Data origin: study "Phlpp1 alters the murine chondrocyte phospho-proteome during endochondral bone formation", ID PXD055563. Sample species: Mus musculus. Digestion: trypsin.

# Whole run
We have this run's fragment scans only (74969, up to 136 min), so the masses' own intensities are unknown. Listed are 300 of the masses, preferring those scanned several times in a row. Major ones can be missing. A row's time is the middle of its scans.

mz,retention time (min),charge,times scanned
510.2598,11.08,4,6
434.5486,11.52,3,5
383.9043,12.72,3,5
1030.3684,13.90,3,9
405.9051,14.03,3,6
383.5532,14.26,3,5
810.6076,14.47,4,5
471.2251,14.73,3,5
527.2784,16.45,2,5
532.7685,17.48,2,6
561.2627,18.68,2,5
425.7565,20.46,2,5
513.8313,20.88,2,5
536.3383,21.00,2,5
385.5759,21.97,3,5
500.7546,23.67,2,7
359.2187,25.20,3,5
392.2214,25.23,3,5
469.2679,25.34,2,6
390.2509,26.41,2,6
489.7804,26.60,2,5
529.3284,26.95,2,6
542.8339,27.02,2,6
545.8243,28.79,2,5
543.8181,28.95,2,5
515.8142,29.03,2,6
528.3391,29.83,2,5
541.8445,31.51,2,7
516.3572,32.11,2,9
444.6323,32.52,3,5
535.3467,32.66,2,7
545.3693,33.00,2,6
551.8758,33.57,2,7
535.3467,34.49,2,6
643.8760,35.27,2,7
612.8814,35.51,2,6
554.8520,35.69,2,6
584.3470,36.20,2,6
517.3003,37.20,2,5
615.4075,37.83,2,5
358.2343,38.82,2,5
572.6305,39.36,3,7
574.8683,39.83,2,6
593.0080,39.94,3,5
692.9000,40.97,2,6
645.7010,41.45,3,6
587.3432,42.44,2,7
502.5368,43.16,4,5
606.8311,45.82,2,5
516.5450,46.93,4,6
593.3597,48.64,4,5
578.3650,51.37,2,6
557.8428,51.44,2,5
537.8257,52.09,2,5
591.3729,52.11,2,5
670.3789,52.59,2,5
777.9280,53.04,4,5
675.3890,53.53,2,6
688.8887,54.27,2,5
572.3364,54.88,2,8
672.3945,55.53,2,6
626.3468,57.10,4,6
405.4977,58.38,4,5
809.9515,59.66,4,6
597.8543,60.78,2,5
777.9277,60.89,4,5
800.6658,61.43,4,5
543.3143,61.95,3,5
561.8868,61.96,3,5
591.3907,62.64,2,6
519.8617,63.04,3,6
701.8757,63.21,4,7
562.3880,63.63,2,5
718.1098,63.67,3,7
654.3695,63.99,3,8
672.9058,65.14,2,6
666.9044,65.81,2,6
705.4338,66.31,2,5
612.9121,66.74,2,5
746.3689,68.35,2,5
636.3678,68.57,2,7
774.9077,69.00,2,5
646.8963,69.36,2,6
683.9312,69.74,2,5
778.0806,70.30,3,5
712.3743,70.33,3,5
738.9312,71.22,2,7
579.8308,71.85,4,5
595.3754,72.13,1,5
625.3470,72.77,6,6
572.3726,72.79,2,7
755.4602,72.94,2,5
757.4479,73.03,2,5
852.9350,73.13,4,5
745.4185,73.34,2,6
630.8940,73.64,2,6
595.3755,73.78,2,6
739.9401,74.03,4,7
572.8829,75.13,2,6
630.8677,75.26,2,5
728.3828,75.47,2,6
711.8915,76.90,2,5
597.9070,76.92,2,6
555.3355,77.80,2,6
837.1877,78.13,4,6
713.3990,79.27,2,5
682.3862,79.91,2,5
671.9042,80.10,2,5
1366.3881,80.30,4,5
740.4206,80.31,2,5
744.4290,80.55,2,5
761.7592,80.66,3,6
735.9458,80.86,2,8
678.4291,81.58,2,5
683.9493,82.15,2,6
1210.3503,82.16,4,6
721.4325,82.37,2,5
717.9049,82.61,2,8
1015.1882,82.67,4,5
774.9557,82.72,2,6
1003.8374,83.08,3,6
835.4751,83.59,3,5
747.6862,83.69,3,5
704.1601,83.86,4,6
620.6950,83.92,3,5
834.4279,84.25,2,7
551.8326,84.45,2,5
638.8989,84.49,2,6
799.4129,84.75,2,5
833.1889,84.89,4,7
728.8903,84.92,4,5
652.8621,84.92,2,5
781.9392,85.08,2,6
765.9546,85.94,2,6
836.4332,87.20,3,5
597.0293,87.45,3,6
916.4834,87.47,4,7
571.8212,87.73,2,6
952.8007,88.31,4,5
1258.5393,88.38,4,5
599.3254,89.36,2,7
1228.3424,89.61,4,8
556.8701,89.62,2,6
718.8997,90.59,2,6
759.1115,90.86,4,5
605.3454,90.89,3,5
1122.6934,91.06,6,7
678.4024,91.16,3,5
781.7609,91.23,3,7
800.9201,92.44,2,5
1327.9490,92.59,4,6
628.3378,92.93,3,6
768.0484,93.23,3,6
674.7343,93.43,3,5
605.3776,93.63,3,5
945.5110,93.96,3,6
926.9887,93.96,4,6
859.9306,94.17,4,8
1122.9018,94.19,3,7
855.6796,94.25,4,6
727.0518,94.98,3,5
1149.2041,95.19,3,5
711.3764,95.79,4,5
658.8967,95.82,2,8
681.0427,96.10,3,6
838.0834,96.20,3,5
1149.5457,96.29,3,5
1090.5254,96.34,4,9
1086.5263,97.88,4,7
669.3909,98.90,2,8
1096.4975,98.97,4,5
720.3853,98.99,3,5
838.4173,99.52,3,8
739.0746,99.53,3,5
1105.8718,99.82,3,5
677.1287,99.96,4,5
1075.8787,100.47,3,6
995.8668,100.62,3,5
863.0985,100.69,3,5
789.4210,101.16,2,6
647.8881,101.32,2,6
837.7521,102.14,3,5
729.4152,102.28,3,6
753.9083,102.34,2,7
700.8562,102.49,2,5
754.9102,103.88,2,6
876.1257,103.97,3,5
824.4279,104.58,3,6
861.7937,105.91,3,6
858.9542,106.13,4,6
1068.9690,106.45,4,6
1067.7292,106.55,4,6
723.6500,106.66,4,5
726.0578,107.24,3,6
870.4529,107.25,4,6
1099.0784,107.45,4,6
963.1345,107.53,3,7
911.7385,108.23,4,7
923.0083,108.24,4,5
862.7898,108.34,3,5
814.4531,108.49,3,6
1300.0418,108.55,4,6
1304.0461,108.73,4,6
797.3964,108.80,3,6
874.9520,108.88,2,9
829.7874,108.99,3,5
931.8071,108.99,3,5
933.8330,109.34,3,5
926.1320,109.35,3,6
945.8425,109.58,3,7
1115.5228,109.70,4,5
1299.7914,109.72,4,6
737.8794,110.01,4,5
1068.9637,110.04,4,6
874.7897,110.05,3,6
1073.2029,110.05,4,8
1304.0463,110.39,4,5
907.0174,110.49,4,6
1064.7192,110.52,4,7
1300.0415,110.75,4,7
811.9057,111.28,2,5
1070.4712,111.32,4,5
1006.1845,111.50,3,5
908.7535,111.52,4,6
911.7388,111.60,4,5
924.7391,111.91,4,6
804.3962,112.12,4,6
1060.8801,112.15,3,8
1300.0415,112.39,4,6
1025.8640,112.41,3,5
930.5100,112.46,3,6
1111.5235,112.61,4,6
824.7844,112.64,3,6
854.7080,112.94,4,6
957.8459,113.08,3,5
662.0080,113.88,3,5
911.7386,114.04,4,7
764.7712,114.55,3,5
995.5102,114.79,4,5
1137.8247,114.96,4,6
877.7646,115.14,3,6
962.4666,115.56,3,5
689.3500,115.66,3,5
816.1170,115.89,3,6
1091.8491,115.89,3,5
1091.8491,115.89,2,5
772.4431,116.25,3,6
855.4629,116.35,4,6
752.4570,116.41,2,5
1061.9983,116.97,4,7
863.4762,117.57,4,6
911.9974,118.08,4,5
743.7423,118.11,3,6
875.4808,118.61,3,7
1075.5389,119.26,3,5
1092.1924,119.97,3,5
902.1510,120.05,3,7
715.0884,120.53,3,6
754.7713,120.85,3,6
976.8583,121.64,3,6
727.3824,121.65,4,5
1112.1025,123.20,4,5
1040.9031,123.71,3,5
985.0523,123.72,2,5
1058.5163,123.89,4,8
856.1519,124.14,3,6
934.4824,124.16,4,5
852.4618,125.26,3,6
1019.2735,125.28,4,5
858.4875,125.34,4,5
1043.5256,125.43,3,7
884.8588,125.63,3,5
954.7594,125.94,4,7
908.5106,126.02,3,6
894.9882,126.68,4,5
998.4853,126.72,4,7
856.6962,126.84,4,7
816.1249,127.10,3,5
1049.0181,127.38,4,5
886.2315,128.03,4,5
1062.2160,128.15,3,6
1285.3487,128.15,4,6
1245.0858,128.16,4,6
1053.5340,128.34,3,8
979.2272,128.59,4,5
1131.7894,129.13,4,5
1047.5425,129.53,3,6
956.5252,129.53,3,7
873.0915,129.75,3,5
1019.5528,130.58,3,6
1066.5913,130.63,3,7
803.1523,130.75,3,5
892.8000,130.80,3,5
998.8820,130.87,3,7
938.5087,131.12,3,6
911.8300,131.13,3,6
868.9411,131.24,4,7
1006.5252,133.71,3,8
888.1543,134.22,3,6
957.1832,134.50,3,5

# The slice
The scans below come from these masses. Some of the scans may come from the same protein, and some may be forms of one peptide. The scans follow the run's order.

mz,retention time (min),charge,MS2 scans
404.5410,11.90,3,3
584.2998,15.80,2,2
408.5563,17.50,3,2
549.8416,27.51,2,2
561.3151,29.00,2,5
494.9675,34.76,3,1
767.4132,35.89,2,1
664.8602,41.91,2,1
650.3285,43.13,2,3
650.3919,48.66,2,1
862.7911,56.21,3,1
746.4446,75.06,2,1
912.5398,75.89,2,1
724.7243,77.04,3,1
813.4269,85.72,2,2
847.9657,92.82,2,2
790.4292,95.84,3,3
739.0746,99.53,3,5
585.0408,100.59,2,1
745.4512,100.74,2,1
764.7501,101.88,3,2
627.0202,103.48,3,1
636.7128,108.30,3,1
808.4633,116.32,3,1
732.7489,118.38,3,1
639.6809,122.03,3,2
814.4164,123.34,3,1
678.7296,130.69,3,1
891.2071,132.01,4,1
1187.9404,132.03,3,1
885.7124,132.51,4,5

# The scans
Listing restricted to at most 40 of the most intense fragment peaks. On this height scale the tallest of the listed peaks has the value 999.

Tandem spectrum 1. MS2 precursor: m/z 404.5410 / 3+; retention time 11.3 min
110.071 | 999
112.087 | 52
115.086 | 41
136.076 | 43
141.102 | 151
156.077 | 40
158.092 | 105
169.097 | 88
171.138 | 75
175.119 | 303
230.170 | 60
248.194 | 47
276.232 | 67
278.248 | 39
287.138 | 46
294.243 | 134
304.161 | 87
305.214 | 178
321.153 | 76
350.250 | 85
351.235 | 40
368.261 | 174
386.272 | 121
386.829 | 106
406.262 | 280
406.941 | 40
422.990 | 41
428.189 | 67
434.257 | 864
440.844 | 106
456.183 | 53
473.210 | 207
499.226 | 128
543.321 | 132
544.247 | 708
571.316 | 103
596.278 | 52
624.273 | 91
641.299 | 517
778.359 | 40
Fragment ions: -
Matches: unidentified

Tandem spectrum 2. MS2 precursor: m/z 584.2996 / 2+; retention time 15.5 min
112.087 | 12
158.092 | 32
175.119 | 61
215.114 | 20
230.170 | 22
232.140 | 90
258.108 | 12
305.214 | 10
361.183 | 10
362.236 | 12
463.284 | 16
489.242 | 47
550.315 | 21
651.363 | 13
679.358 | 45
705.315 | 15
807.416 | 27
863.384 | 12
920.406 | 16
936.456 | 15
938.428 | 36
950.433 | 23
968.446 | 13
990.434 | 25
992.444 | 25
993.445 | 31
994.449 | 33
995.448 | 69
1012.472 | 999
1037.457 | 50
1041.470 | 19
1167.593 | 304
Fragment ions: y1 (175.119); y2 (232.140); y3 (361.183); y4 (489.242); y6 (705.315); b1 (362.236); b2 (463.284); b3 (550.315); b4 (679.358); b5 (807.416); b6 (936.456); y1-NH3 (158.092); y2-NH3 (215.114); a4 (651.363); parent (1167.593); R-NH3 immonium (112.087); tag ion (305.214)
Matches:
* [+304.2071]-GTSEQEGR [almost certain]
From: NEDD4-binding protein 2-like 2 (N4bp2, F8VQG7)

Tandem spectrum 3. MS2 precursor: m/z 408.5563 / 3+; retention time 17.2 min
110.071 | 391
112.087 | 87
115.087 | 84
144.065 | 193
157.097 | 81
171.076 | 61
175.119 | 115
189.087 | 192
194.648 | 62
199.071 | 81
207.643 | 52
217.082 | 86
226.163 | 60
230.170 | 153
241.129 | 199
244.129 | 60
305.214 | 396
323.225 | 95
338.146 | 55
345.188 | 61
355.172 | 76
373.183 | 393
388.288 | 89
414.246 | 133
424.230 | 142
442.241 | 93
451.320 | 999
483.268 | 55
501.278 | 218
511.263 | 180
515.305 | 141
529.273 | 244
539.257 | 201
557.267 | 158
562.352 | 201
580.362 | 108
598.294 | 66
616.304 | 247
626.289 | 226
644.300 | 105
Fragment ions: y1 (451.320); y1(2+) (226.163); y2 (580.362); b2 (217.082); b3 (373.183); b5 (557.267); b6 (644.300); y2-H2O (562.352); b2-H2O (199.071); b3-H2O (355.172); b5-H2O (539.257); b6-H2O (626.289); a2 (189.087); a3 (345.188); a5 (529.273); a6 (616.304); TRPS internal (442.241); R-NH3 immonium (112.087); tag ion (305.214)
Matches:
* DTRPSSEK[+304.2071] [almost certain]
From: Phosphoacetylglucosamine mutase (Pgm3, Q9CYR6)

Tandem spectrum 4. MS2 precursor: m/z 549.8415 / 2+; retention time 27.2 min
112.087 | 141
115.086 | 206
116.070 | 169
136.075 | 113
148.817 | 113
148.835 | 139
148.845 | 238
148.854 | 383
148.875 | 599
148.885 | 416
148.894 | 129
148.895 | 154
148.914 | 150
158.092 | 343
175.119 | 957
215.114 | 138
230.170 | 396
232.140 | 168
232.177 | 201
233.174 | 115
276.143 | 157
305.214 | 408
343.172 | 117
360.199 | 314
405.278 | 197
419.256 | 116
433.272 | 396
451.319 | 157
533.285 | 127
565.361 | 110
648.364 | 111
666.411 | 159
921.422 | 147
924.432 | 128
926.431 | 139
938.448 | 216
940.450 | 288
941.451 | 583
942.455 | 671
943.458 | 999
Fragment ions: -
Matches: no confident match

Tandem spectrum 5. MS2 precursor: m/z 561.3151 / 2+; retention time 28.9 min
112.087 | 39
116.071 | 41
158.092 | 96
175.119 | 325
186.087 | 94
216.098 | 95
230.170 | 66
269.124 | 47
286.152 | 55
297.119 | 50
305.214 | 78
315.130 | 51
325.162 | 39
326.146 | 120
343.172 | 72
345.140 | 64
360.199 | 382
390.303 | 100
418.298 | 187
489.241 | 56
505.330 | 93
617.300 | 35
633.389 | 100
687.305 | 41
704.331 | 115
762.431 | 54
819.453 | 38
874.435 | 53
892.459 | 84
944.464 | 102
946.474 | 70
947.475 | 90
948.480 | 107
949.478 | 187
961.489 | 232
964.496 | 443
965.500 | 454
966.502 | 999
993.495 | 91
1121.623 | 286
Fragment ions: y1 (175.119); y3 (360.199); y4 (489.241); y5 (617.300); y6 (704.331); b1 (418.298); b2 (505.330); b3 (633.389); b4 (762.431); b5 (819.453); y1-NH3 (158.092); y2-NH3 (286.152); y3-NH3 (343.172); y6-NH3 (687.305); a1 (390.303); parent (1121.623); QEG-H2O internal (297.119); QEG internal (315.130); SQE internal (345.140); R-NH3 immonium (112.087); tag ion (305.214)
Matches:
* [+304.2071]-ISQEGQR [almost certain]
From: Trifunctional enzyme subunit alpha, mitochondrial (Hadha, Q8BMS1)

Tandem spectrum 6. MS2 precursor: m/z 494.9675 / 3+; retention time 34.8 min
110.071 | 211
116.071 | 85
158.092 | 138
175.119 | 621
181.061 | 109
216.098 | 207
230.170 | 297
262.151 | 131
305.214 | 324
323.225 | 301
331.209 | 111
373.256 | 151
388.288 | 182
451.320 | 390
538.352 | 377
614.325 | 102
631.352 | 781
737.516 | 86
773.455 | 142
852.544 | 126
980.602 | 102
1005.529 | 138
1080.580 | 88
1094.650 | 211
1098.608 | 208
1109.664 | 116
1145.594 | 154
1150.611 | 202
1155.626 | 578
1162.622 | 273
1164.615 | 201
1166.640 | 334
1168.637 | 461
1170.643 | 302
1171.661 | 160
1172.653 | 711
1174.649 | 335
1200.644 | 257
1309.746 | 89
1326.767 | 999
Fragment ions: y1 (175.119); y5 (631.352); b1 (737.516); b2 (852.544); b3 (980.602); b4 (1094.650); y1-NH3 (158.092); y5-NH3 (614.325); tag ion (305.214)
Matches:
* [+304.2071]-K[+304.2071]DQNLTR [almost certain]
From: Sodium- and chloride-dependent glycine transporter 1 (Slc6a9, P28571)

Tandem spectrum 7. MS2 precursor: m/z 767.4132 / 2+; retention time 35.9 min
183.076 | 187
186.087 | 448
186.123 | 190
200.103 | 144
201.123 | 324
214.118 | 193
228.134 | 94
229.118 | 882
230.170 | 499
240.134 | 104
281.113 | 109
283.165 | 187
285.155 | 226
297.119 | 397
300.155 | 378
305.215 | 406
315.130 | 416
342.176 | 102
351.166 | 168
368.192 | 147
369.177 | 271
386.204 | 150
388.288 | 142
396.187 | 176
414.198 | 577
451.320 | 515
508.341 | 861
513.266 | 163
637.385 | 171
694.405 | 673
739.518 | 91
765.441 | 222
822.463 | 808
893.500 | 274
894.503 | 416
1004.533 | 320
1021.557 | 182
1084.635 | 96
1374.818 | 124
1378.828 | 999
Fragment ions: y1 (451.320); y2 (508.341); y3 (637.385); y4 (694.405); y5 (765.441); y6 (822.463); y7 (893.500); y8 (1021.557); b2 (229.118); b3 (300.155); b4 (414.198); b5 (513.266); y8-NH3 (1004.533); b4-H2O (396.187); a2 (201.123); a4 (386.204); AN internal (186.087); NV-CO internal (186.123); QA internal (200.103); NV internal (214.118); VQ internal (228.134); ANV internal (285.155); EAN-H2O internal (297.119); EAN internal (315.130); NVQ internal (342.176); tag ion (305.215)
Matches:
* VEANVQAGAGEGK[+304.2071] [almost certain]
From: AHNAK nucleoprotein (Ahnak, E9Q616)

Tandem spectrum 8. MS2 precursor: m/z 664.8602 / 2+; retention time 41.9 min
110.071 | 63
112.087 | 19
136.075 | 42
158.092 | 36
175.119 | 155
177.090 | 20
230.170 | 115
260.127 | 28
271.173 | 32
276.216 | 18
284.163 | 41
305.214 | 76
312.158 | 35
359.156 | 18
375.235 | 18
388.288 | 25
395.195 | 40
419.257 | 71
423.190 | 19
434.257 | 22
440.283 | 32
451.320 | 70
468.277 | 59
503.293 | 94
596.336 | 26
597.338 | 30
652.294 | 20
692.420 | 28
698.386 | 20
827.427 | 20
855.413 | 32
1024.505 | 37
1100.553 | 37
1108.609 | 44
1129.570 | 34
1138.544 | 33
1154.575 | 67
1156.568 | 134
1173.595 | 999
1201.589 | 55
Fragment ions: y1 (175.119); y3 (375.235); y4 (503.293); b1 (468.277); b2 (596.336); y1-NH3 (158.092); y2-NH3 (271.173); a1 (440.283); R-NH3 immonium (112.087); Y immonium (136.075); tag ion (305.214)
Matches:
* [+304.2071]-YQTEQSLR [almost certain]

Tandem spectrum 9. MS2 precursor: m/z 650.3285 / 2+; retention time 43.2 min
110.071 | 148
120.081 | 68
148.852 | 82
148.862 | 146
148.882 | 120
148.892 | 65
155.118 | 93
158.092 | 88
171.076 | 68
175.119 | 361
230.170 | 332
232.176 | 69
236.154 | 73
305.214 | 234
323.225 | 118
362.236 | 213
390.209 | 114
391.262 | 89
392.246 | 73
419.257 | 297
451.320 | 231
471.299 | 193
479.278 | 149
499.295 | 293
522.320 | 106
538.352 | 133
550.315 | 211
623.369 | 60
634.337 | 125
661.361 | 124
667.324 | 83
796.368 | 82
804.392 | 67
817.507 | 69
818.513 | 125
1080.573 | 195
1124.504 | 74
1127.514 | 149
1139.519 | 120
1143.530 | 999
Fragment ions: y1 (175.119); y3 (390.209); b3 (634.337); y1-NH3 (158.092); F immonium (120.081); tag ion (305.214)
Matches:
* [+304.2071]-AEEFEQSR [highly likely]
From: Stonin-1 (Ston1, Q8CDJ8)

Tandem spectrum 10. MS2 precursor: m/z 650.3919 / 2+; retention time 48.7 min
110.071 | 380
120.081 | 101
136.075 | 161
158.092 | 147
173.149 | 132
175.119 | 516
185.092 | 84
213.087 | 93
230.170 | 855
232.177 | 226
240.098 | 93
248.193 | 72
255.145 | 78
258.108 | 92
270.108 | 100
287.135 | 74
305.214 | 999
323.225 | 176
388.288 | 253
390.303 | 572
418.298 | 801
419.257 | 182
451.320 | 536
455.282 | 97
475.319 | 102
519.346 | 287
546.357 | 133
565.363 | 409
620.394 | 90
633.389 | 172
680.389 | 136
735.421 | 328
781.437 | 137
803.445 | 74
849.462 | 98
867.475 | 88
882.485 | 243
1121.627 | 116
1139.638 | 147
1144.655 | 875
Fragment ions: -
Matches: no peptide assigned

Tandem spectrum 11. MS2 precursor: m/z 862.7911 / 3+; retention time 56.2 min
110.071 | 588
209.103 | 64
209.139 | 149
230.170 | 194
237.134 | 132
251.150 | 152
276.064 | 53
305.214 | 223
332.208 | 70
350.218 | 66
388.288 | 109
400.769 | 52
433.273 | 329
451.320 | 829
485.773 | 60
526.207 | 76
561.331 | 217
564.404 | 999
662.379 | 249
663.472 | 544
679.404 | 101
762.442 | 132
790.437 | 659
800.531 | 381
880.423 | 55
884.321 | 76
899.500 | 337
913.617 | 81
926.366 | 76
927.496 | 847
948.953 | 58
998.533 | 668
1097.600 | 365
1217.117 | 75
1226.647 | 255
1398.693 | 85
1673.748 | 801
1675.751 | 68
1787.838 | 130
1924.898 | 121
Fragment ions: y1 (451.320); y2 (564.404); y3 (663.472); y4 (800.531); y4(2+) (400.769); y5 (913.617); b1 (433.273); b2 (561.331); b3 (662.379); b4 (790.437); b5 (927.496); b6 (998.533); b7 (1097.600); b8 (1226.647); b10 (1398.693); b12 (1673.748); a4 (762.442); a5 (899.500); HA internal (209.103); HV-CO internal (209.139); HV internal (237.134); IH internal (251.150); DC[+57.0215] internal (276.064); IHV internal (350.218); C[+57.0215]DIH internal (526.207); H immonium (110.071); tag ion (305.214)
Matches:
* [+304.2071]-QQTQHAVEGDC[+57.0215]DIHVLK[+304.2071] [almost certain]
From: Alpha-2-HS-glycoprotein (AHSG, P12763, Bos taurus), a common contaminant

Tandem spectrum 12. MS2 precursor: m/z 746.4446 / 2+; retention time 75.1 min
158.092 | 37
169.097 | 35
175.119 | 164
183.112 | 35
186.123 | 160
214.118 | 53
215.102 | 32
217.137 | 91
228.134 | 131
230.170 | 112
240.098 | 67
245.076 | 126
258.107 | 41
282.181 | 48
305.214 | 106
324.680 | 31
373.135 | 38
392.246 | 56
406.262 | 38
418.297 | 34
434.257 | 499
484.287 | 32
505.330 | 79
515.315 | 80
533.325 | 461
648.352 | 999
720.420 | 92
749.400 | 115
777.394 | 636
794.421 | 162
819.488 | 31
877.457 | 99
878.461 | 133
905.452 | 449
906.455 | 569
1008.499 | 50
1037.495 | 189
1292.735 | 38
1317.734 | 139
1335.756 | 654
Fragment ions: y1 (175.119); b1 (392.246); b2 (505.330); b5 (720.420); b6 (819.488); y1-NH3 (158.092); y4-NH3 (484.287); tag ion (305.214)
Matches:
* [+304.2071]-SLGTGVATNLVR [highly likely]
From: Lysophosphatidylserine lipase ABHD12 (Abhd12, Q99LR1)

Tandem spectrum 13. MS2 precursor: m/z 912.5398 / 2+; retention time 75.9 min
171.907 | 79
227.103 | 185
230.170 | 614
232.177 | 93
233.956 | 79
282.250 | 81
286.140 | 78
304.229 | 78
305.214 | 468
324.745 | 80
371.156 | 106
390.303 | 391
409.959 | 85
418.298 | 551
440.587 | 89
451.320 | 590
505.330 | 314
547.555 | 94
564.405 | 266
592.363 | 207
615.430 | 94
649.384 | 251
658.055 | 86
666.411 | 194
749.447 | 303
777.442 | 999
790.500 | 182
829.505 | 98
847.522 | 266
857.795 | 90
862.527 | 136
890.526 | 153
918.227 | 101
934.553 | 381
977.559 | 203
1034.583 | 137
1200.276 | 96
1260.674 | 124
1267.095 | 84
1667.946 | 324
Fragment ions: y1 (451.320); y2 (564.405); y4 (790.500); y5 (847.522); y6 (934.553); b1 (418.298); b2 (505.330); b3 (592.363); b4 (649.384); b5 (777.442); b6 (890.526); b7 (977.559); b8 (1034.583); b10 (1260.674); y5-H2O (829.505); a1 (390.303); a5 (749.447); a6 (862.527); PE internal (227.103); SGPE internal (371.156); tag ion (305.214)
Matches:
* [+304.2071]-LSSGQISGPEIK[+304.2071] [almost certain]
From: AHNAK nucleoprotein (Ahnak, E9Q616)

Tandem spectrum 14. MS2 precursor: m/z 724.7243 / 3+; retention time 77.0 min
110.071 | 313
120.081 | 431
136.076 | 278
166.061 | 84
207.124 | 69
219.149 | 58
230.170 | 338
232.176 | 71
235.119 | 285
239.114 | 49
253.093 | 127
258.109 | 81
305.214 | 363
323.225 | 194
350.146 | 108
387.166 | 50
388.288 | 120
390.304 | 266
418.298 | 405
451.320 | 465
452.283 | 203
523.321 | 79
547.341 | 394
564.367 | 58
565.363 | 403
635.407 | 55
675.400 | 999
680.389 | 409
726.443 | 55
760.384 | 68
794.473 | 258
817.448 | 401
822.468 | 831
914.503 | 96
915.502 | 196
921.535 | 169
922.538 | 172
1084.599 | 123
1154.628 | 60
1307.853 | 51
Fragment ions: y1 (451.320); y2 (565.363); y3 (680.389); y4 (817.448); y5 (914.503); b1 (418.298); b2 (547.341); b3 (675.400); b4 (822.468); b5 (921.535); b6 (1084.599); a1 (390.304); a4 (794.473); PH-CO internal (207.124); PH internal (235.119); HD internal (253.093); EQ internal (258.109); PHD internal (350.146); H immonium (110.071); F immonium (120.081); Y immonium (136.076); tag ion (305.214); b5 13C (922.538)
Matches:
* [+304.2071]-IEQFVYSSPHDNK[+304.2071] [almost certain]
From: Serine--tRNA ligase, cytoplasmic (Sars1, P26638)

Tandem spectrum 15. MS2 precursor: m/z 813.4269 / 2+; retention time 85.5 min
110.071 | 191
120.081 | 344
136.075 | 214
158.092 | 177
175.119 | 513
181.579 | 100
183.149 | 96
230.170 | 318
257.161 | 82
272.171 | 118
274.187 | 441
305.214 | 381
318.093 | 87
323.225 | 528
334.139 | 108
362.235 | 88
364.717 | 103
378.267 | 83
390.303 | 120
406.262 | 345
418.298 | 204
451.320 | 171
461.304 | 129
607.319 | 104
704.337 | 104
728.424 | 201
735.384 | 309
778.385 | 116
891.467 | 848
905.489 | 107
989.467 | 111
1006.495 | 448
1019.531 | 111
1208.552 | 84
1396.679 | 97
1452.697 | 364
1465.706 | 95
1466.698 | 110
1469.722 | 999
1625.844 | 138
Fragment ions: y1 (175.119); y2 (274.187); y5 (607.319); y7 (778.385); y8 (891.467); y9 (1006.495); y11 (1208.552); b1 (418.298); b4 (735.384); b6 (905.489); b7 (1019.531); y1-NH3 (158.092); y2-NH3 (257.161); y6-NH3 (704.337); y9-NH3 (989.467); a1 (390.303); parent (1625.844); SDD internal (318.093); FGE internal (334.139); F immonium (120.081); tag ion (305.214)
Matches:
* [+304.2071]-LSDDIGNFGEVR [almost certain]
From: Sodium- and chloride-dependent glycine transporter 1 (Slc6a9, P28571)

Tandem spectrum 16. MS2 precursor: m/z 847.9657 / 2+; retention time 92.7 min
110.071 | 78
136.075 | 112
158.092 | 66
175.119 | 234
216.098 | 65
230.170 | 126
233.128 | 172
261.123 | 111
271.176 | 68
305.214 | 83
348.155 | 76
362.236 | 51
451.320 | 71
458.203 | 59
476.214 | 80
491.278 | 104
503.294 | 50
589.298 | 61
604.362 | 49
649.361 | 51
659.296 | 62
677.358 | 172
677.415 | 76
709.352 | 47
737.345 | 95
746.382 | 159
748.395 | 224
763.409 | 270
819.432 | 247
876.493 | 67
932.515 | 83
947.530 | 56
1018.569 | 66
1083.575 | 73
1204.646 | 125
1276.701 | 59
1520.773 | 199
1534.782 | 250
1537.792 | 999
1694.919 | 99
Fragment ions: y1 (175.119); y10 (1204.646); b1 (362.236); b2 (491.278); y1-NH3 (158.092); y2-NH3 (271.176); parent (1694.919); tag ion (305.214)
Matches:
* [+304.2071]-GEGLQLM[+15.9949]NLMLR [more likely than not]
* [+304.2071]-GEGLQLMNLM[+15.9949]LR [less likely]
The peaks do not settle the modification site.
From: Beta-catenin-like protein 1 (Ctnnbl1, Q9CWL8)

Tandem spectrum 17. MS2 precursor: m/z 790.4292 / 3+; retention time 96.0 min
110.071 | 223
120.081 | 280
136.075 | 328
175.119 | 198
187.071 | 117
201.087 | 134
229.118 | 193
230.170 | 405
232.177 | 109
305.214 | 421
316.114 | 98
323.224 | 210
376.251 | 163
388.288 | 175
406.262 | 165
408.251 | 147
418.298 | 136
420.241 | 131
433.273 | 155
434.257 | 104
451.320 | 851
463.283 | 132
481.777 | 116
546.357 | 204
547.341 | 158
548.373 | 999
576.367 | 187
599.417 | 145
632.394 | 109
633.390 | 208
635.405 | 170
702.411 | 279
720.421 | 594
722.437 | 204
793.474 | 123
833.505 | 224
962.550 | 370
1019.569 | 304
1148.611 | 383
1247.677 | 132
Fragment ions: y1 (451.320); y2 (548.373); y3 (635.405); y4 (722.437); y5 (793.474); b1 (376.251); b2 (463.283); b3 (576.367); b4 (633.390); b5 (720.421); b6 (833.505); b7 (962.550); b8 (1019.569); b9 (1148.611); b10 (1247.677); b5-H2O (702.411); EG internal (187.071); EA internal (201.087); EV internal (229.118); EGE internal (316.114); tag ion (305.214)
Matches:
* [+304.2071]-ASLGSLEGEVEAEASSPK[+304.2071] [almost certain]
From: AHNAK nucleoprotein (Ahnak, E9Q616)

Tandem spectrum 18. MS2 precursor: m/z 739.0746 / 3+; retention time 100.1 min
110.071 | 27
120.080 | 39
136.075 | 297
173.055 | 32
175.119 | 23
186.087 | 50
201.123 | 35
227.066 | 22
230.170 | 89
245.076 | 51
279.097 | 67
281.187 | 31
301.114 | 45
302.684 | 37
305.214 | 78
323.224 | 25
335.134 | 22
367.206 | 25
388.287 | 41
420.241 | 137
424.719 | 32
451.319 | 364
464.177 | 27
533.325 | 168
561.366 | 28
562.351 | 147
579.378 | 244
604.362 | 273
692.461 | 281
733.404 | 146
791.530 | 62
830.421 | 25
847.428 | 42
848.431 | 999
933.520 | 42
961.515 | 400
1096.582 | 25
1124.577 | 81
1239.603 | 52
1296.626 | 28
Fragment ions: y1 (451.319); y2 (579.378); y3 (692.461); y4 (791.530); b1 (420.241); b2 (533.325); b3 (604.362); b4 (733.404); b5 (848.431); b6 (961.515); b7 (1124.577); b8 (1239.603); b9 (1296.626); y2-H2O (561.366); y2-NH3 (562.351); b5-H2O (830.421); a6 (933.520); a7 (1096.582); DG internal (173.055); GQ internal (186.087); ED-H2O internal (227.066); ED internal (245.076); YD internal (279.097); DGQ internal (301.114); YDGQ internal (464.177); Y immonium (136.075); tag ion (305.214)
Matches:
* [+304.2071]-DLAEDLYDGQVLQK[+304.2071] [almost certain]
From: Alpha-parvin (Parva, Q9EPC1)

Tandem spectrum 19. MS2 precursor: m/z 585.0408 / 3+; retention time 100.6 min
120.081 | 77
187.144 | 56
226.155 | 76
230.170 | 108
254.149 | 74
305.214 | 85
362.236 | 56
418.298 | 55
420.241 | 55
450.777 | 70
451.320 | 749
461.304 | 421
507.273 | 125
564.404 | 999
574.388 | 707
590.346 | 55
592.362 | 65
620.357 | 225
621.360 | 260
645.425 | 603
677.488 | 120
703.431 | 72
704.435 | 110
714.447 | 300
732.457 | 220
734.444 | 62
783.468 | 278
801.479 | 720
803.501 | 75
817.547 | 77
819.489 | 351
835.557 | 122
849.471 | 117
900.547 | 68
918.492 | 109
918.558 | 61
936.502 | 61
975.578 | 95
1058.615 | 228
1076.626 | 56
Fragment ions: y1 (451.320); y2 (564.404); y3 (677.488); y5 (835.557); b1 (362.236); b2 (461.304); b3 (574.388); b4 (645.425); b5 (732.457); b6 (819.489); b7 (918.558); b8 (975.578); b9 (1076.626); y5-H2O (817.547); b5-H2O (714.447); b6-H2O (801.479); b7-H2O (900.547); b9-H2O (1058.615); tag ion (305.214)
Matches:
* [+304.2071]-GVIASSVGTILK[+304.2071] [almost certain]
From: CTP synthase 1 (Ctps1, P70698)

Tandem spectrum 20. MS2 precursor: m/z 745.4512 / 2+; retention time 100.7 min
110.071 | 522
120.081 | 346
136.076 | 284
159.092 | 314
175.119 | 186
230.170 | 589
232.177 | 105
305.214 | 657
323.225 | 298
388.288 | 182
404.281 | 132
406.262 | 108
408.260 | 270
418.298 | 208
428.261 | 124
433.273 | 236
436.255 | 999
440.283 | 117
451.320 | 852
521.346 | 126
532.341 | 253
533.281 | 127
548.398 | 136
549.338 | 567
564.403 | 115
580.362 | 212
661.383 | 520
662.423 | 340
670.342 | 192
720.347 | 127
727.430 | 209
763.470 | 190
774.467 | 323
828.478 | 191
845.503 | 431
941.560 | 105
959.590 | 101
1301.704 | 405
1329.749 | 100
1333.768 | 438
Fragment ions: y1 (451.320); y2 (580.362); y3 (727.430); y4 (828.478); y5 (941.560); b1 (436.255); b2 (549.338); b3 (662.423); b4 (763.470); a1 (408.260); a2 (521.346); F immonium (120.081); tag ion (305.214)
Matches:
* [+304.2071]-MILTFEK[+304.2071] [almost certain]
From: Beta-catenin-like protein 1 (Ctnnbl1, Q9CWL8)

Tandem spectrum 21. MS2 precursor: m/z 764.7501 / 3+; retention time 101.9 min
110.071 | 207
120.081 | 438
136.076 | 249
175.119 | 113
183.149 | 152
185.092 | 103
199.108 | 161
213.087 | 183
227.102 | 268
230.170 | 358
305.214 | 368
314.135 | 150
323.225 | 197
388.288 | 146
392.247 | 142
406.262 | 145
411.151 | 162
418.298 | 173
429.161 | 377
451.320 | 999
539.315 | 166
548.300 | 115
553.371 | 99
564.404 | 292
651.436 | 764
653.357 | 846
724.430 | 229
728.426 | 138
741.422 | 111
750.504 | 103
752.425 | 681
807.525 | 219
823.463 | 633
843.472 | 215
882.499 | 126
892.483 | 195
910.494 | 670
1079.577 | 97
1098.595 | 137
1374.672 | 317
Fragment ions: y1 (451.320); y2 (564.404); y3 (651.436); y4 (750.504); y5 (807.525); b1 (392.247); b2 (539.315); b3 (653.357); b4 (752.425); b5 (823.463); b6 (910.494); b6-H2O (892.483); a4 (724.430); a6 (882.499); SP internal (185.092); PE-CO internal (199.108); PE internal (227.102); SPE internal (314.135); PESD internal (429.161); F immonium (120.081); tag ion (305.214)
Matches:
* [+304.2071]-SFNVASPESDFGVSLK[+304.2071] [almost certain]
From: AHNAK nucleoprotein (Ahnak, E9Q616)

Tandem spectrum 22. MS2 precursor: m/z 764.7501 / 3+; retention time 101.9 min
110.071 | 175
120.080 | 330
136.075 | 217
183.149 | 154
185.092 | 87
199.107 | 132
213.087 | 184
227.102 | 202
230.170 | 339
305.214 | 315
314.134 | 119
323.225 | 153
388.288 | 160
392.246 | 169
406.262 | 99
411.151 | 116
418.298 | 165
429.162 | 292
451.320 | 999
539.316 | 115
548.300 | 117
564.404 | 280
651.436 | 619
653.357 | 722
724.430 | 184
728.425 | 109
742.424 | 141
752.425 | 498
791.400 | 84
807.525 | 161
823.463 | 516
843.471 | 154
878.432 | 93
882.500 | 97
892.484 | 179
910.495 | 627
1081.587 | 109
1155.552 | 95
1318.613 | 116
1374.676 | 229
Same precursor as scan 21 and at about the same time. Shared peaks include scan 21's b3, b4, b5, b6, y1, y2, y3 and y5.
Fragment ions: y1 (451.320); y2 (564.404); y3 (651.436); y5 (807.525); b1 (392.246); b2 (539.316); b3 (653.357); b4 (752.425); b5 (823.463); b6 (910.495); b6-H2O (892.484); a4 (724.430); a6 (882.500); SP internal (185.092); PE-CO internal (199.107); PE internal (227.102); SPE internal (314.134); PESD internal (429.162); F immonium (120.080); tag ion (305.214)
Matches:
* [+304.2071]-SFNVASPESDFGVSLK[+304.2071] [almost certain]
From: AHNAK nucleoprotein (Ahnak, E9Q616)

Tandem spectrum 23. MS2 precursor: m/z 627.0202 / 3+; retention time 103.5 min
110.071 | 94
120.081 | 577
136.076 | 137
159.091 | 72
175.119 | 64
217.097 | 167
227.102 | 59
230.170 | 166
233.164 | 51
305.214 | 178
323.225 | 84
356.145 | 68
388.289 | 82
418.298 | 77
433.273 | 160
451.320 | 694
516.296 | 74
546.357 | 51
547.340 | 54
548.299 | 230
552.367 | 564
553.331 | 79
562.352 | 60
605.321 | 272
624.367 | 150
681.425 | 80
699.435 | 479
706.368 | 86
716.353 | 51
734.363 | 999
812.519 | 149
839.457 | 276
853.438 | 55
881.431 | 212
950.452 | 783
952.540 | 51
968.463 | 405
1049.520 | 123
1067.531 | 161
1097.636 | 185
Fragment ions: y1 (451.320); y2 (552.367); y3 (699.435); y4 (812.519); b1 (433.273); b2 (548.299); b3 (605.321); b4 (734.363); b5 (881.431); b6 (968.463); b7 (1067.531); y3-H2O (681.425); b4-H2O (716.353); b6-H2O (950.452); b7-H2O (1049.520); a4 (706.368); a5 (853.438); F immonium (120.081); tag ion (305.214)
Matches:
* [+304.2071]-QDGQ[+0.9840]FSVLFTK[+304.2071] [almost certain]
From: Alpha-2-HS-glycoprotein (AHSG, P12763, Bos taurus), a common contaminant

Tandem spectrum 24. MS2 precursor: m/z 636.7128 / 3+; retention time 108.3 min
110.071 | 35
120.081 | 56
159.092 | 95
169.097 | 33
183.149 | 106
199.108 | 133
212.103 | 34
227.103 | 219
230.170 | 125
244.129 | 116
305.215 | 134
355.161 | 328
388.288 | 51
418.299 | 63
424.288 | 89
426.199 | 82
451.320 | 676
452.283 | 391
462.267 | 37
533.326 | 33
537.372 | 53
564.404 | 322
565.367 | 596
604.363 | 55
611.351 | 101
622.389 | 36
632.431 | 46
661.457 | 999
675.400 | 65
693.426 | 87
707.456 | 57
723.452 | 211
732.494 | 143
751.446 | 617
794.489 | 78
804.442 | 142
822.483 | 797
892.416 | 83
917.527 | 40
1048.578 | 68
Fragment ions: y1 (451.320); y2 (564.404); y3 (661.457); y4 (732.494); b1 (452.283); b2 (565.367); b3 (751.446); b4 (822.483); b6 (1048.578); a1 (424.288); a2 (537.372); a3 (723.452); a4 (794.489); AP internal (169.097); PE-CO internal (199.108); PE internal (227.103); PEQ internal (355.161); APEQ internal (426.199); F immonium (120.081); W immonium (159.092); tag ion (305.215)
Matches:
* [+304.2071]-FLWAPEQAPLK[+304.2071] [almost certain]
From: Destrin (Dstn, Q9R0P5)

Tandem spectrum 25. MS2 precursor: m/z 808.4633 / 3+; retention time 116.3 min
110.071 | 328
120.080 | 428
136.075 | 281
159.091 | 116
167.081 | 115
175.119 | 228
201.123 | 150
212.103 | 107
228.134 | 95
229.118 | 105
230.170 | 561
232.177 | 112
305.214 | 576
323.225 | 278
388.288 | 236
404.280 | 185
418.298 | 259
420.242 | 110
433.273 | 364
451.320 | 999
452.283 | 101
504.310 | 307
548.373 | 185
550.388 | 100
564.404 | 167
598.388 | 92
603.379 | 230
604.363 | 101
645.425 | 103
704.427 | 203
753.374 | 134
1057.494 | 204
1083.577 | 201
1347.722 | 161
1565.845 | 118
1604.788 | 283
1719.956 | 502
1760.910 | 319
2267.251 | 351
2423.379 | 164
Fragment ions: y1 (451.320); y2 (550.388); y13 (1719.956); b1 (433.273); b2 (504.310); b3 (603.379); b4 (704.427); b10 (1347.722); b14 (1760.910); parent (2423.379); tag ion (305.214)
Matches:
* [+304.2071]-QAVTPPGLQEAINDLVK[+304.2071] and a sodium ion in place of a proton (+21.982 Da), position not fixed by the fragments [highly likely]
From: Phosphoacetylglucosamine mutase (Pgm3, Q9CYR6)

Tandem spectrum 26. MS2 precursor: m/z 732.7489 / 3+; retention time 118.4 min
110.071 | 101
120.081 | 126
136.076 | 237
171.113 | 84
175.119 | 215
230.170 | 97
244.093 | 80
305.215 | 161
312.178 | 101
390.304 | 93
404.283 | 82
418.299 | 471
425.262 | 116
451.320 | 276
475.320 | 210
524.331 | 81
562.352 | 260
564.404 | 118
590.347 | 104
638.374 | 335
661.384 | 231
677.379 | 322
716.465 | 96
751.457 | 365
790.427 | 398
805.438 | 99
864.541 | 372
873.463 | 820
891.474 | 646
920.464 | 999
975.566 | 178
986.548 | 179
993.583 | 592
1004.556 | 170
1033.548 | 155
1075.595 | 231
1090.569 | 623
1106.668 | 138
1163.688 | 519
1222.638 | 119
Fragment ions: y1 (175.119); y2 (312.178); y3 (425.262); y4 (524.331); y5 (638.374); y6 (751.457); y7 (864.541); y8 (993.583); y9 (1106.668); y10 (1163.688); b1 (418.299); b2 (475.320); b3 (562.352); b4 (677.379); b5 (805.438); b6 (920.464); b7 (1033.548); b8 (1090.569); y8-H2O (975.566); a1 (390.304); LG internal (171.113); DQ internal (244.093); H immonium (110.071); tag ion (305.215)
Matches:
* [+304.2071]-IGSDQDLGIELLNVLHR [almost certain]
From: HEAT repeat-containing protein 5A (Heatr5a, Q5PRF0)

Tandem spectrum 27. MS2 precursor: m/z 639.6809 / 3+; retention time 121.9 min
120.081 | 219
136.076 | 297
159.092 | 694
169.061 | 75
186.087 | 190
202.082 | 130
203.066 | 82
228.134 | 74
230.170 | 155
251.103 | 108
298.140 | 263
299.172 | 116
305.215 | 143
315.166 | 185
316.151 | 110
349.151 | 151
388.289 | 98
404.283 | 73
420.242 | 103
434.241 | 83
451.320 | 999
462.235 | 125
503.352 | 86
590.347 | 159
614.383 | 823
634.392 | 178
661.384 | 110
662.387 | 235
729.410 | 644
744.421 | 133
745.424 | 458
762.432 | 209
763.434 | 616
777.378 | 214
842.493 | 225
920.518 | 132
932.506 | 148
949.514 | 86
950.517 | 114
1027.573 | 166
Fragment ions: y1 (451.320); y2 (614.383); y3 (729.410); y4 (842.493); y6 (1027.573); b2 (203.066); b3 (316.151); b7 (777.378); b3-H2O (298.140); GQ internal (186.087); SN internal (202.082); NL internal (228.134); IGQ internal (299.172); SNL internal (315.166); FSN internal (349.151); IFSN internal (462.235); F immonium (120.081); Y immonium (136.076); tag ion (305.215)
Matches:
* DSIFSNLIGQLDYK[+304.2071] [almost certain]
From: Trifunctional enzyme subunit alpha, mitochondrial (Hadha, Q8BMS1)

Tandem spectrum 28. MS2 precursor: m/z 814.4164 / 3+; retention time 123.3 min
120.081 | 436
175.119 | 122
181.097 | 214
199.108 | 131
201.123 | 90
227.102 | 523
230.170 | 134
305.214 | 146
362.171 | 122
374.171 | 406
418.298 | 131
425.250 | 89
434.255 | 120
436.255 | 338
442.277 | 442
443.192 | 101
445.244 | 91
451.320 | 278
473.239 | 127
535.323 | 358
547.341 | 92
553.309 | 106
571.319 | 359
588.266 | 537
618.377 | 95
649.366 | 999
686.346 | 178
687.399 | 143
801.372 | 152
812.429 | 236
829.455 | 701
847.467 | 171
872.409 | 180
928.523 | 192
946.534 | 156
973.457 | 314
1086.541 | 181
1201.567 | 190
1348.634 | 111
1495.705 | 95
Fragment ions: y1 (175.119); y4 (442.277); y5 (571.319); y6 (686.346); y7 (801.372); y8 (872.409); y9 (973.457); y10 (1086.541); y11 (1201.567); y12 (1348.634); y13 (1495.705); b1 (436.255); b2 (535.323); b3 (649.366); b5 (847.467); b6 (946.534); y4-NH3 (425.250); y5-H2O (553.309); b5-H2O (829.455); b6-H2O (928.523); PT-H2O internal (181.097); PT internal (199.108); TV internal (201.123); EP internal (227.102); PTVF internal (445.244); F immonium (120.081); tag ion (305.214)
Matches:
* [+304.2071]-MVNPTVFFDITADDEPLGR [almost certain]
From: Peptidyl-prolyl cis-trans isomerase A (Ppia, P17742)

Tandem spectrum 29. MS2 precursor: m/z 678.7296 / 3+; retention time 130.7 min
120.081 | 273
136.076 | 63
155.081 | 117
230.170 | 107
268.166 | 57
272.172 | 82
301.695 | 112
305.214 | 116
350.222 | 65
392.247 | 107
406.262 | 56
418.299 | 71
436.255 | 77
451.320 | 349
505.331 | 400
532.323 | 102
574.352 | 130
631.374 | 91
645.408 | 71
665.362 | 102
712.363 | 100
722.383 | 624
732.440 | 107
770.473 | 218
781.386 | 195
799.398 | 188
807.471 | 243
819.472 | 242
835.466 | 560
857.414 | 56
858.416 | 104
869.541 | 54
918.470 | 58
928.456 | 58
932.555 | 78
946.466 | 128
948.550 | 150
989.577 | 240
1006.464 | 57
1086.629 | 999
Fragment ions: y2 (272.172); y4 (532.323); y5 (645.408); y6 (732.440); y7 (819.472); y8 (932.555); y9 (989.577); y10 (1086.629); b1 (392.247); b2 (505.331); b3 (665.362); b4 (722.383); b5 (835.466); b6 (948.550); a5 (807.471); PG internal (155.081); IPG internal (268.166); F immonium (120.081); tag ion (305.214)
Matches:
* [+304.2071]-SLC[+57.0215]GLIPGLSSIFLPR [almost certain]
From: Zinc transporter 6 (Slc30a6, Q8BJM5)

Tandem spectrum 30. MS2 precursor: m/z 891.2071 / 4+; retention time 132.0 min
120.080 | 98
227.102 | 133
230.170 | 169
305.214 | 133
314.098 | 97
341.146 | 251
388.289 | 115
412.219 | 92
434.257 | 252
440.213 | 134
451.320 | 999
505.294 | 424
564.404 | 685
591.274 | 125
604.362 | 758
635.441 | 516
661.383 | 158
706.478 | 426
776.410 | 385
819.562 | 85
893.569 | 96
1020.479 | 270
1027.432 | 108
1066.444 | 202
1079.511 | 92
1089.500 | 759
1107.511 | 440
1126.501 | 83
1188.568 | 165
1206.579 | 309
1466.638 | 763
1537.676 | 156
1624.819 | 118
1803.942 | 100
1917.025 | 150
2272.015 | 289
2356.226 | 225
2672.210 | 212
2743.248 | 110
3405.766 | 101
Fragment ions: y1 (451.320); y2 (564.404); y3 (635.441); y4 (706.478); y5 (819.562); y14 (1803.942); y15 (1917.025); y19 (2356.226); b1 (434.257); b2 (505.294); b3 (604.362); b4 (661.383); b5 (776.410); b7 (1020.479); b8 (1107.511); b9 (1206.579); b18 (2272.015); b22 (2672.210); b23 (2743.248); b8-H2O (1089.500); b9-H2O (1188.568); a8 (1079.511); PE internal (227.102); PEN internal (341.146); VPEN internal (440.213); F immonium (120.080); tag ion (305.214)
Matches:
* [+304.2071]-EAVGDDESVPENVLNFDDLTADALAALK[+304.2071] with a sodium ion in place of a proton (+21.982 Da) (unlocalised) [highly likely]
From: Serine--tRNA ligase, cytoplasmic (Sars1, P26638)

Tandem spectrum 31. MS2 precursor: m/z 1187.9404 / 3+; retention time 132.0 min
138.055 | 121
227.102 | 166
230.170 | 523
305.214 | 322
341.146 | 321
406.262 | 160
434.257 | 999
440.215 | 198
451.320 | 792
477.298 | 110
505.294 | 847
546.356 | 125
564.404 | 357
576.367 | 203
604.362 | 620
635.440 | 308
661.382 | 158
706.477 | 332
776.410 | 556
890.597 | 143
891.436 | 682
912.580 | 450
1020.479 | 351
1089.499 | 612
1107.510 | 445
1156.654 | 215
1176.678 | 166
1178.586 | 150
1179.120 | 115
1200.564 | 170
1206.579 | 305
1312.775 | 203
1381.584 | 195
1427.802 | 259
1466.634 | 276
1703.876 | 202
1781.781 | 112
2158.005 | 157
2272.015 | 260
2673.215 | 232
Same neutral mass as scan 30, in a different charge state and at about the same time. A modification may sit on another residue here, which would move the fragments between the two sites. Recurring here: scan 30's b5, b7, b8, b9, y1, y2, y3 and y4.
Fragment ions: y1 (451.320); y2 (564.404); y3 (635.440); y4 (706.477); y6 (890.597); y10 (1312.775); y11 (1427.802); b1 (434.257); b2 (505.294); b3 (604.362); b4 (661.382); b5 (776.410); b6 (891.436); b7 (1020.479); b8 (1107.510); b9 (1206.579); b8-H2O (1089.499); a1 (406.262); a2 (477.298); a3 (576.367); a9 (1178.586); PE internal (227.102); PEN internal (341.146); VPEN internal (440.215); tag ion (305.214)
Matches:
* [+304.2071]-EAVGDDESVPENVLNFDDLTADALAALK[+304.2071] with a sodium ion in place of a proton (+21.982 Da); the site is not settled [highly likely]
From: Serine--tRNA ligase, cytoplasmic (Sars1, P26638)

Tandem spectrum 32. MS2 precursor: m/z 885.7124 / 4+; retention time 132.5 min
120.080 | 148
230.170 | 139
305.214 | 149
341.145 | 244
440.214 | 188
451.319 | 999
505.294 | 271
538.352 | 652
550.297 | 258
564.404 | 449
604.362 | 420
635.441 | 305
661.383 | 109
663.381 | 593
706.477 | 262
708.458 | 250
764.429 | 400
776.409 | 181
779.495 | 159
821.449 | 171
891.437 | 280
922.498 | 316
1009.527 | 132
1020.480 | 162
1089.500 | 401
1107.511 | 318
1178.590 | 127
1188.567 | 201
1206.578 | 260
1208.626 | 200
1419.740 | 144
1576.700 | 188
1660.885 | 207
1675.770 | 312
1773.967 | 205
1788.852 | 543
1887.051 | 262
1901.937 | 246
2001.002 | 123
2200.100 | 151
Compared with scan 30, this peptide measures about 21.98 Da lighter. The peaks in common include that scan's b5, b7, b8, b9, y1, y2, y3 and y4.
Fragment ions: y1 (451.319); y2 (564.404); y3 (635.441); y4 (706.477); b2 (505.294); b3 (604.362); b4 (661.383); b5 (776.409); b6 (891.437); b7 (1020.480); b8 (1107.511); b9 (1206.578); b8-H2O (1089.500); b9-H2O (1188.567); a9 (1178.590); PEN internal (341.145); VPEN internal (440.214); F immonium (120.080); tag ion (305.214)
Matches:
* [+304.2071]-EAVGDDESVPENVLNFDDLTADALAALK[+304.2071] [highly likely]
From: Serine--tRNA ligase, cytoplasmic (Sars1, P26638)

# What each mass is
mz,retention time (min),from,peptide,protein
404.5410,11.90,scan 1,not assigned,-
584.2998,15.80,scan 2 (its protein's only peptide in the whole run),[+304.2071]-GTSEQEGR,N4bp2 (rests on one peptide)
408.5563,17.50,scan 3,DTRPSSEK[+304.2071],Pgm3
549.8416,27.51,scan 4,not assigned,-
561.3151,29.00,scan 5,[+304.2071]-ISQEGQR,Hadha
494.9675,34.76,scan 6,[+304.2071]-K[+304.2071]DQNLTR,Slc6a9
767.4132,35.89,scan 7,VEANVQAGAGEGK[+304.2071],Ahnak
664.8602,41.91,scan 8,[+304.2071]-YQTEQSLR,-
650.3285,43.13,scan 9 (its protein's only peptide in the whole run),[+304.2071]-AEEFEQSR,Ston1 (rests on one peptide)
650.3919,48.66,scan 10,not assigned,-
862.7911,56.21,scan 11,[+304.2071]-QQTQHAVEGDC[+57.0215]DIHVLK[+304.2071],"AHSG of Bos taurus, a contaminant"
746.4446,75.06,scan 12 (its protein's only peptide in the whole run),[+304.2071]-SLGTGVATNLVR,Abhd12 (rests on one peptide)
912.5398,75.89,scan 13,[+304.2071]-LSSGQISGPEIK[+304.2071],Ahnak
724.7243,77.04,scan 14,[+304.2071]-IEQFVYSSPHDNK[+304.2071],Sars1
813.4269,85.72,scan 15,[+304.2071]-LSDDIGNFGEVR,Slc6a9
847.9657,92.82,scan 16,[+304.2071]-GEGLQLM[+15.9949]NLMLR (site uncertain),Ctnnbl1
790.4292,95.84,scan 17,[+304.2071]-ASLGSLEGEVEAEASSPK[+304.2071],Ahnak
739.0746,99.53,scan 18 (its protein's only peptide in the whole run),[+304.2071]-DLAEDLYDGQVLQK[+304.2071],Parva (rests on one peptide)
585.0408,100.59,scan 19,[+304.2071]-GVIASSVGTILK[+304.2071],Ctps1
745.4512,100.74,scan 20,[+304.2071]-MILTFEK[+304.2071],Ctnnbl1
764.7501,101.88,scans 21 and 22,[+304.2071]-SFNVASPESDFGVSLK[+304.2071],Ahnak
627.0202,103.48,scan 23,[+304.2071]-QDGQ[+0.9840]FSVLFTK[+304.2071],"AHSG of Bos taurus, a contaminant"
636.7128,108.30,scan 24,[+304.2071]-FLWAPEQAPLK[+304.2071],Dstn
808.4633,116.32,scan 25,[+304.2071]-QAVTPPGLQEAINDLVK[+304.2071] + a sodium ion in place of a proton (+21.982 Da) (site open),Pgm3
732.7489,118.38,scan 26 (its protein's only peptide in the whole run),[+304.2071]-IGSDQDLGIELLNVLHR,Heatr5a (rests on one peptide)
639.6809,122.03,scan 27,DSIFSNLIGQLDYK[+304.2071],Hadha
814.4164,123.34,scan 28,[+304.2071]-MVNPTVFFDITADDEPLGR,Ppia
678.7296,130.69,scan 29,[+304.2071]-SLC[+57.0215]GLIPGLSSIFLPR,Slc30a6
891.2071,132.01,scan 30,[+304.2071]-EAVGDDESVPENVLNFDDLTADALAALK[+304.2071] with a sodium ion in place of a proton (+21.982 Da) (unlocalised),Sars1
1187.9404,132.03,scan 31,"[+304.2071]-EAVGDDESVPENVLNFDDLTADALAALK[+304.2071] plus a sodium ion in place of a proton (+21.982 Da), site not determined",Sars1
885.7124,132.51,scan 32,[+304.2071]-EAVGDDESVPENVLNFDDLTADALAALK[+304.2071],Sars1

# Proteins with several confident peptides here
- Scans 3 and 25: 2 peptides of Phosphoacetylglucosamine mutase (Pgm3, Q9CYR6). These scans cover residues 128-135 and 470-486 of its 542 residues.
- Scans 5 and 27: 2 peptides of Trifunctional enzyme subunit alpha, mitochondrial (Hadha, Q8BMS1). These scans cover residues 119-125 and 423-436 of its 763 residues.
- Scans 6 and 15: 2 peptides of Sodium- and chloride-dependent glycine transporter 1 (Slc6a9, P28571). These scans cover residues 80-86 and 262-273 of its 692 residues.
- Scans 7, 13, 17, 21 and 22: 4 peptides of AHNAK nucleoprotein (Ahnak, E9Q616). These scans cover residues 5286-5297, 5320-5335, 5460-5472 and 5521-5538 of its 5656 residues.
- Scans 11 and 23: 2 peptides of Alpha-2-HS-glycoprotein (AHSG, P12763, Bos taurus), a common contaminant. These scans cover residues 104-131 of its 359 residues.
- Scans 14, 30, 31 and 32: 2 peptides of Serine--tRNA ligase, cytoplasmic (Sars1, P26638). These scans cover residues 72-99 and 324-336 of its 512 residues.
- Scans 16 and 20: 2 peptides of Beta-catenin-like protein 1 (Ctnnbl1, Q9CWL8). These scans cover residues 85-91 and 333-344 of its 563 residues.